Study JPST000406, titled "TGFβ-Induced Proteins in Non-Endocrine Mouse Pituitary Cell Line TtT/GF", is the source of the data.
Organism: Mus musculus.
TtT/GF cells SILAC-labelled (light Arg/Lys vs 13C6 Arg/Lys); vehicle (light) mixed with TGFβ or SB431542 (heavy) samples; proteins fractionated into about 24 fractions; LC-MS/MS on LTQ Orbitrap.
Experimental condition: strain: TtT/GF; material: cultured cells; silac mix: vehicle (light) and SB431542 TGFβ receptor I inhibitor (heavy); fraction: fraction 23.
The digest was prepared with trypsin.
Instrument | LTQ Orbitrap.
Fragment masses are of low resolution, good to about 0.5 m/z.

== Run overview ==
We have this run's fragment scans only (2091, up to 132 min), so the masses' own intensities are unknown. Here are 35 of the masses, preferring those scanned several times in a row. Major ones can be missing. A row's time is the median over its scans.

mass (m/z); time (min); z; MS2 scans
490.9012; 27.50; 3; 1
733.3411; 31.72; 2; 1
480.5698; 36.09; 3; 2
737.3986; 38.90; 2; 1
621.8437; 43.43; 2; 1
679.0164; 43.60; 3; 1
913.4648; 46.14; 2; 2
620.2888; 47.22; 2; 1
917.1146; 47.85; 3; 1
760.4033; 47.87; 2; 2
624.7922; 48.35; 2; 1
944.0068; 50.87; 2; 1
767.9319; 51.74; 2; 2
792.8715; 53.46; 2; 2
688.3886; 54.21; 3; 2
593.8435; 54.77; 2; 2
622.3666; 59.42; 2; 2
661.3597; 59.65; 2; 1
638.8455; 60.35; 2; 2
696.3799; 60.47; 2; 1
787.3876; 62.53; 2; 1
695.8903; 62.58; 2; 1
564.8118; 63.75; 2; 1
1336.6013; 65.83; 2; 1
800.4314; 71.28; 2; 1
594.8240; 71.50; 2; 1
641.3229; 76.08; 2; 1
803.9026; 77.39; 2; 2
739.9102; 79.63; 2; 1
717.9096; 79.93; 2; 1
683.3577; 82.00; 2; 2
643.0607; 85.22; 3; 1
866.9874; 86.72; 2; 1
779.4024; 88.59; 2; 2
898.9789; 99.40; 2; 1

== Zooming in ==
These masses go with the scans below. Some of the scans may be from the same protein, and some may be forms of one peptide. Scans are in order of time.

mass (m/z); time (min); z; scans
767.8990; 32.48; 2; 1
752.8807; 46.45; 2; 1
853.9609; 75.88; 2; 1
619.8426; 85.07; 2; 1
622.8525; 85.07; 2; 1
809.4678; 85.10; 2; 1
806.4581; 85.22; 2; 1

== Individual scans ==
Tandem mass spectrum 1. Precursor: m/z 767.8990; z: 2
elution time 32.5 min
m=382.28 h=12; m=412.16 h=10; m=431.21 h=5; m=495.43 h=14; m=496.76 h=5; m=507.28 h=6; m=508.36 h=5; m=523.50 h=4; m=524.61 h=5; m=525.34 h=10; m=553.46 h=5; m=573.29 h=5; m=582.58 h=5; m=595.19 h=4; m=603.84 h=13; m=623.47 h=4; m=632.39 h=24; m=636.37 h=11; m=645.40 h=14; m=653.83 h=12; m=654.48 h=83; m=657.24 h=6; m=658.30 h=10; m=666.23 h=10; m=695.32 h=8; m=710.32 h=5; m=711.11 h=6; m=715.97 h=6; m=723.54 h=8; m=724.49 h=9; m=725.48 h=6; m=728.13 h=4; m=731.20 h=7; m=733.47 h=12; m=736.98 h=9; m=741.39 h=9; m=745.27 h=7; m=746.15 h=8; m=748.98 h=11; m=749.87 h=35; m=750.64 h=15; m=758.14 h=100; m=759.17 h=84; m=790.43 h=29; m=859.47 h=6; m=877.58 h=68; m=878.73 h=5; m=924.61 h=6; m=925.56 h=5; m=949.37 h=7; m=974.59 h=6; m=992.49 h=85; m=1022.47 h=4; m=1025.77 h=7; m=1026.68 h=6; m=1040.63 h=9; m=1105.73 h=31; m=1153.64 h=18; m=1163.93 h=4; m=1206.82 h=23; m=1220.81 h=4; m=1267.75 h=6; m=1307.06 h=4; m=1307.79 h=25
Rank 1: NITTIDSGTHLNSR(+6.02)
Certainty: firm
Could also be: nothing close
From: Periplakin (Ppl, Q9R269)
Identified fragments: 382.28 = y(3) +NSR(+6.02); 495.43 = y(4) +L; 632.39 = y(5) +H; 733.47 = y(6) +T; 790.43 = y(7) +G; 877.58 = y(8) +S; 992.49 = y(9) +D; 496.76 = y(9)++; 1105.73 = y(10) +I; 553.46 = y(10)++; 1206.82 = y(11) +T; 603.84 = y(11)++; 1307.79 = y(12) +T; 654.48 = y(12)++; 711.11 = y(13)++ +I; 658.30 = b(6); 745.27 = b(7) +S; 1040.63 = b(10) +GTH; 1153.64 = b(11) +L; 1267.75 = b(12) +N; 859.47 = y(8)-H2O; 974.59 = y(9)-H2O; 645.40 = y(12)-H2O++; 412.16 = b(4)-H2O; 525.34 = b(5)-H2O; 1022.47 = b(10)-H2O; 878.73 = y(8) M+1

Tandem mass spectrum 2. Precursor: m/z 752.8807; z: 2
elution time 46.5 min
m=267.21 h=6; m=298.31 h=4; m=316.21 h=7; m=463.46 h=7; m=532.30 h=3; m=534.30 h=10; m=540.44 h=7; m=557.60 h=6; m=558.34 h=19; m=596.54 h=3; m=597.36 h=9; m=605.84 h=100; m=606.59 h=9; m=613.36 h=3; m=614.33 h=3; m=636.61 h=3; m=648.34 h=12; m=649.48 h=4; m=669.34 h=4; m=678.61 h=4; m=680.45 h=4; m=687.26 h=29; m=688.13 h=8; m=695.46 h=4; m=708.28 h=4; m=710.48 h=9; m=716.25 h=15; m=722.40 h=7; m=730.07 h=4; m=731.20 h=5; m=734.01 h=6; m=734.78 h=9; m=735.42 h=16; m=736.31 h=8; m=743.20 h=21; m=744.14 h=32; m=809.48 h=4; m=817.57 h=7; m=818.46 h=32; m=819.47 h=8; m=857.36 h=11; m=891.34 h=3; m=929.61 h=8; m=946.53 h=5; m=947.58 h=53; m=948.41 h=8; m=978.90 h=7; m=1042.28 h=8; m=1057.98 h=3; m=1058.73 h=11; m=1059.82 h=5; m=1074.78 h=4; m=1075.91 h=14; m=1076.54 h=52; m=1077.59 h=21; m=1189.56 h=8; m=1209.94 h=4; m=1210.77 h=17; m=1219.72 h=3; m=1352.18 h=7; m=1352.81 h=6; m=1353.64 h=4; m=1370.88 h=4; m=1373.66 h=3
Rank 1: MYK(+6.02)EEGLNAFYK(+6.02)
Certainty: firm
Could also be: nothing close
From: Solute carrier family 25 member 3 (Slc25a3, Q8VEM8)
Identified fragments: 316.21 = y(2) +YK(+6.02); 463.46 = y(3) +F; 534.30 = y(4) +A; 648.34 = y(5) +N; 818.46 = y(7) +GL; 947.58 = y(8) +E; 1076.54 = y(9) +E; 1210.77 = y(10) +K(+6.02); 605.84 = y(10)++; 1373.66 = y(11) +Y; 558.34 = b(4); 687.26 = b(5) +E; 857.36 = b(7) +GL; 1042.28 = b(9) +NA; 1189.56 = b(10) +F; 1352.81 = b(11) +Y; 298.31 = y(2)-H2O; 929.61 = y(8)-H2O; 540.44 = b(4)-H2O; 669.34 = b(5)-H2O; 267.21 = a(2); 716.25 = a(6); 744.14 = precursor-H2O++; 649.48 = y(5) M+1; 688.13 = b(5) M+1; 819.47 = y(7) M+1; 948.41 = y(8) M+1; 1077.59 = y(9) M+1; 1353.64 = b(11) M+1

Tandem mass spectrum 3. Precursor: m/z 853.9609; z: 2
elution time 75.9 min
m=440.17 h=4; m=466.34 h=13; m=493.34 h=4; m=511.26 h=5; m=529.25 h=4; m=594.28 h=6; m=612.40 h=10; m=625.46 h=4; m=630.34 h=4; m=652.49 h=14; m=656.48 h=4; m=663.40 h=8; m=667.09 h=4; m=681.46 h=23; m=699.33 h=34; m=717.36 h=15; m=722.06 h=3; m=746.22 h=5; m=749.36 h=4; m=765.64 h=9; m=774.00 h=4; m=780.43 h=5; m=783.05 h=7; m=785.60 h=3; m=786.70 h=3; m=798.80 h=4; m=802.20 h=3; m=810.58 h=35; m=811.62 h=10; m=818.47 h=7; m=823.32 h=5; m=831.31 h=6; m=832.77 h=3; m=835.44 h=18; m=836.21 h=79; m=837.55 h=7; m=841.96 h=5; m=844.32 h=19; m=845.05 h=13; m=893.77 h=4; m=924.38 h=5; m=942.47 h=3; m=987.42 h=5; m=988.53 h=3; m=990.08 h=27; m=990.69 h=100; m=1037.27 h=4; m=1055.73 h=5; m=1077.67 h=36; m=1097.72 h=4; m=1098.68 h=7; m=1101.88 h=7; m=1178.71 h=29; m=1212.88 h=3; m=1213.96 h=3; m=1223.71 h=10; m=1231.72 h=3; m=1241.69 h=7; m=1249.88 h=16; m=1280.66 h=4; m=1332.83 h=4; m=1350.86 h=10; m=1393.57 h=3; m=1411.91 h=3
Rank 1: AATITATSPGALWGLDR(+6.02)
Certainty: firm
Could also be: nothing close
From: cAMP-dependent protein kinase type II-beta regulatory subunit (Prkar2b, P31324)
Identified fragments: 466.34 = y(4); 652.49 = y(5) +W; 765.64 = y(6) +L; 836.21 = y(7) +A; 990.69 = y(9) +PG; 1077.67 = y(10) +S; 1178.71 = y(11) +T; 1249.88 = y(12) +A; 625.46 = y(12)++; 1350.86 = y(13) +T; 783.05 = y(15)++ +TI; 529.25 = b(6); 630.34 = b(7) +T; 717.36 = b(8) +S; 942.47 = b(11) +PGA; 1055.73 = b(12) +L; 1241.69 = b(13) +W; 1411.91 = b(15) +GL; 1231.72 = y(12)-H2O; 1332.83 = y(13)-H2O; 511.26 = b(6)-H2O; 612.40 = b(7)-H2O; 699.33 = b(8)-H2O; 1223.71 = b(13)-H2O; 1280.66 = b(14)-H2O; 845.05 = precursor-H2O++

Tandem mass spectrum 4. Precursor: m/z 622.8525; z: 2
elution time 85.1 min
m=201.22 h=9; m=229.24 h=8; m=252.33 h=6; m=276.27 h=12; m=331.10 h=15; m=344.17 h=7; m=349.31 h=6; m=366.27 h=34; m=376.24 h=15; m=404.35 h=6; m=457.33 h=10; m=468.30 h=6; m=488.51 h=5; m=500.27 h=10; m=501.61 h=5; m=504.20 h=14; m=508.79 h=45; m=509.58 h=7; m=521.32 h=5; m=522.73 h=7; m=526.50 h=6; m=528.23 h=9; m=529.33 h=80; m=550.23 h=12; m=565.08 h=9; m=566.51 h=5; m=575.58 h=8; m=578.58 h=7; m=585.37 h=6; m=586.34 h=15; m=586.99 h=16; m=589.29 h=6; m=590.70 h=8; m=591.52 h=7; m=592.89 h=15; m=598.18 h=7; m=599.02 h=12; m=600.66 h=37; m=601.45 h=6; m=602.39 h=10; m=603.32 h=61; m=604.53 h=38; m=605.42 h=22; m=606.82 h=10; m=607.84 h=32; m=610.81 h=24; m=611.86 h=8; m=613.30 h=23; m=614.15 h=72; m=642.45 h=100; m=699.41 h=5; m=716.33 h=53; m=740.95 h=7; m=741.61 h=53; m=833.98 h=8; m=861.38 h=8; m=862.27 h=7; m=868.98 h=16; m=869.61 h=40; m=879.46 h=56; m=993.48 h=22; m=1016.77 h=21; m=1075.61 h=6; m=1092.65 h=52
Rank 1: DLFQVIYNVK(+6.02)
Certainty: firm
Could also be: nothing close
From: Disabled homolog 2 (Dab2, P98078)
Identified fragments: 252.33 = y(2) +VK(+6.02); 366.27 = y(3) +N; 529.33 = y(4) +Y; 642.45 = y(5) +I; 741.61 = y(6) +V; 869.61 = y(7) +Q; 1016.77 = y(8) +F; 508.79 = y(8)++; 229.24 = b(2) +DL; 376.24 = b(3) +F; 504.20 = b(4) +Q; 603.32 = b(5) +V; 716.33 = b(6) +I; 879.46 = b(7) +Y; 993.48 = b(8) +N; 1092.65 = b(9) +V; 349.31 = y(3)-NH3; 585.37 = b(5)-H2O; 586.34 = b(5)-NH3; 699.41 = b(6)-NH3; 1075.61 = b(9)-NH3; 201.22 = a(2); 614.15 = precursor-H2O++

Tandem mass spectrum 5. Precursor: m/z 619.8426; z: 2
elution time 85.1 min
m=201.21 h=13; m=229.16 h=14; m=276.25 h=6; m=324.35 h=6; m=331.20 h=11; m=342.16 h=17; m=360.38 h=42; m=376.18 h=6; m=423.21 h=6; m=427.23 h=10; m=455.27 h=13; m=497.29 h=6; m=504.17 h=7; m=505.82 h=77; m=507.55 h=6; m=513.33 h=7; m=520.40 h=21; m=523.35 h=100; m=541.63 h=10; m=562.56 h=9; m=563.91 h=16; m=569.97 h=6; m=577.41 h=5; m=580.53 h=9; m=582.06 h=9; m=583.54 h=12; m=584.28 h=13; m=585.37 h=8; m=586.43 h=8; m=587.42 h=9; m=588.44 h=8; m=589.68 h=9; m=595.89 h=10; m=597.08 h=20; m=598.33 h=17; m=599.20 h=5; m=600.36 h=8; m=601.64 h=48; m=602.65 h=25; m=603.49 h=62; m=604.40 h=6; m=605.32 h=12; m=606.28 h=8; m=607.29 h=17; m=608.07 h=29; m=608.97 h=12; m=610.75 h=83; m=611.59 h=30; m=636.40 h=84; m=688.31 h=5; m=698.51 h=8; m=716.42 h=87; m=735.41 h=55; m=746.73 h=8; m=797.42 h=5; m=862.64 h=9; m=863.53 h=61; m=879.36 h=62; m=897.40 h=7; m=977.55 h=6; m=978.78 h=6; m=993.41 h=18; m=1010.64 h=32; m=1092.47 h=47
Relative to scan 4, this peptide measures about 6.02 Da lighter. The peaks in common include that scan's b(2), b(3), b(4), b(6), b(7), b(8) and b(9). Moved by the same mass: scan 4's y(3) to 360.38, y(4) to 523.35, y(5) to 636.40, y(6) to 735.41, y(7) to 863.53.
Rank 1: DLFQVIYNVK
Certainty: firm
Could also be: nothing close
From: Disabled homolog 2 (Dab2, P98078)
Identified fragments: 360.38 = y(3) +NVK; 523.35 = y(4) +Y; 636.40 = y(5) +I; 735.41 = y(6) +V; 863.53 = y(7) +Q; 1010.64 = y(8) +F; 505.82 = y(8)++; 562.56 = y(9)++ +L; 229.16 = b(2) +DL; 376.18 = b(3) +F; 504.17 = b(4) +Q; 716.42 = b(6) +VI; 879.36 = b(7) +Y; 993.41 = b(8) +N; 1092.47 = b(9) +V; 342.16 = y(3)-H2O; 698.51 = b(6)-H2O; 201.21 = a(2); 610.75 = precursor-H2O++

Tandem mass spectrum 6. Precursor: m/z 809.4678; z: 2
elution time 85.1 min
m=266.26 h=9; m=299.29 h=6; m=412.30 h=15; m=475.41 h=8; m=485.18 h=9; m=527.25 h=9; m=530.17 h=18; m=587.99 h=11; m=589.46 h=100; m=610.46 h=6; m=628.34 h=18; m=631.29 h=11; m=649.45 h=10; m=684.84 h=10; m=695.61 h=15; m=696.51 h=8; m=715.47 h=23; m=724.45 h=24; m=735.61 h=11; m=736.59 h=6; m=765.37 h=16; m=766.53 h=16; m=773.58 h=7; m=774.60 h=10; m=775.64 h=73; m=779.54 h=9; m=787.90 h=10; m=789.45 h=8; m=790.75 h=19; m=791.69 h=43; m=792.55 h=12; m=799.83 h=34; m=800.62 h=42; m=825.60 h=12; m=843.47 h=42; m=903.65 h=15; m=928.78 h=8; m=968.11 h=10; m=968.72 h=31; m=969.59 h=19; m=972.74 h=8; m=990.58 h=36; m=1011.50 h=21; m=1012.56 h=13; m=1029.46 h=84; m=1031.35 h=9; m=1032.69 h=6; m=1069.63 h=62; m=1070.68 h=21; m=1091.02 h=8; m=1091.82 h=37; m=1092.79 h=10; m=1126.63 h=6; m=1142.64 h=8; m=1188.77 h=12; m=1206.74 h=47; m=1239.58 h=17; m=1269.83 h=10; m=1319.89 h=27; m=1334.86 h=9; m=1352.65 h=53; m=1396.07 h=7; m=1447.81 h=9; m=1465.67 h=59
Rank 1: VAQLDTSQWPLLLK(+6.02)
Certainty: firm
Could also be: nothing close
From: H/ACA ribonucleoprotein complex subunit DKC1 (Dkc1, Q9ESX5)
Identified fragments: 266.26 = y(2) +LK(+6.02); 589.46 = y(5) +PLL; 775.64 = y(6) +W; 903.65 = y(7) +Q; 990.58 = y(8) +S; 1091.82 = y(9) +T; 1206.74 = y(10) +D; 1319.89 = y(11) +L; 1447.81 = y(12) +Q; 724.45 = y(12)++; 299.29 = b(3) +VAQ; 412.30 = b(4) +L; 527.25 = b(5) +D; 628.34 = b(6) +T; 715.47 = b(7) +S; 843.47 = b(8) +Q; 1029.46 = b(9) +W; 1126.63 = b(10) +P; 1239.58 = b(11) +L; 1352.65 = b(12) +L; 1465.67 = b(13) +L; 475.41 = y(4)-NH3; 1188.77 = y(10)-H2O; 610.46 = b(6)-H2O; 1011.50 = b(9)-H2O; 1334.86 = b(12)-H2O; 800.62 = precursor-H2O++; 1012.56 = b(9)-H2O M+1; 1092.79 = y(9) M+1

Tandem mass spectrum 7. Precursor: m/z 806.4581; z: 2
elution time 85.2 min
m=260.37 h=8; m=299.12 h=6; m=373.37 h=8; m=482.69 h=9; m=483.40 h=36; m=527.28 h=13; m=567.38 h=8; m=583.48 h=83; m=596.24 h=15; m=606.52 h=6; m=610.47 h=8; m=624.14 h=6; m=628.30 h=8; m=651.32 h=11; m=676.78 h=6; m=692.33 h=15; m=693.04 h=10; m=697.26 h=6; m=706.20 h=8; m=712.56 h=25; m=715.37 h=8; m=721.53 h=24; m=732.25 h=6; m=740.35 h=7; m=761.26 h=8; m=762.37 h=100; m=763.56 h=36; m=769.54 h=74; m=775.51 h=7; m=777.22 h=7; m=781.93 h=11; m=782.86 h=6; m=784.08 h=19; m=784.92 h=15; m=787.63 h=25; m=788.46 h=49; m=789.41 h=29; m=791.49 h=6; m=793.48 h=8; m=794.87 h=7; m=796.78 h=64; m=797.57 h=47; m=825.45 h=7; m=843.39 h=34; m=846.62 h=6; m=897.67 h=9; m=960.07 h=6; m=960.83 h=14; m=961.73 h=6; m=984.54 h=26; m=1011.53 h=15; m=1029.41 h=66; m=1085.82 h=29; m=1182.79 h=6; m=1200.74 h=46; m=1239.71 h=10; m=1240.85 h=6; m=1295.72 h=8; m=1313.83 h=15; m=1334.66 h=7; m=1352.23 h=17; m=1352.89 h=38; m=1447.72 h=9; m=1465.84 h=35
Compared with scan 6, the neutral mass is about 6.02 Da lighter. Shared peaks include that scan's b(5), b(6), b(7), b(8), b(9), b(11), b(12) and b(13). Shifted by that mass: scan 6's y(2) to 260.37, y(5) to 583.48, y(6) to 769.54, y(7) to 897.67, y(8) to 984.54.
Rank 1: VAQLDTSQWPLLLK
Certainty: firm
Could also be: nothing close
From: H/ACA ribonucleoprotein complex subunit DKC1 (Dkc1, Q9ESX5)
Identified fragments: 260.37 = y(2) +LK; 373.37 = y(3) +L; 583.48 = y(5) +PL; 769.54 = y(6) +W; 897.67 = y(7) +Q; 984.54 = y(8) +S; 1085.82 = y(9) +T; 1200.74 = y(10) +D; 1313.83 = y(11) +L; 721.53 = y(12)++ +Q; 299.12 = b(3) +VAQ; 527.28 = b(5) +LD; 628.30 = b(6) +T; 715.37 = b(7) +S; 843.39 = b(8) +Q; 1029.41 = b(9) +W; 1239.71 = b(11) +PL; 1352.89 = b(12) +L; 1465.84 = b(13) +L; 1182.79 = y(10)-H2O; 1295.72 = y(11)-H2O; 712.56 = y(12)-H2O++; 610.47 = b(6)-H2O; 697.26 = b(7)-H2O; 825.45 = b(8)-H2O; 1011.53 = b(9)-H2O; 1334.66 = b(12)-H2O; 1447.72 = b(13)-H2O; 1240.85 = b(11) M+1

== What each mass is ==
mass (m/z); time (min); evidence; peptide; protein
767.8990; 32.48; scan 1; NITTIDSGTHLNSR(+6.02); Ppl
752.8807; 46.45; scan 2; MYK(+6.02)EEGLNAFYK(+6.02); Slc25a3
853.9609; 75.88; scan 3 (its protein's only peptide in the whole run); AATITATSPGALWGLDR(+6.02); Prkar2b (rests on one peptide)
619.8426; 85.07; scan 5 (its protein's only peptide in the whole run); DLFQVIYNVK; Dab2 (rests on one peptide)
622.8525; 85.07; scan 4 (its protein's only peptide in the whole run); DLFQVIYNVK(+6.02); Dab2 (rests on one peptide)
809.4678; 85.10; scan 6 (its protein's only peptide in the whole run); VAQLDTSQWPLLLK(+6.02); Dkc1 (rests on one peptide)
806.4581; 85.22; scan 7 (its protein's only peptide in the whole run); VAQLDTSQWPLLLK; Dkc1 (rests on one peptide)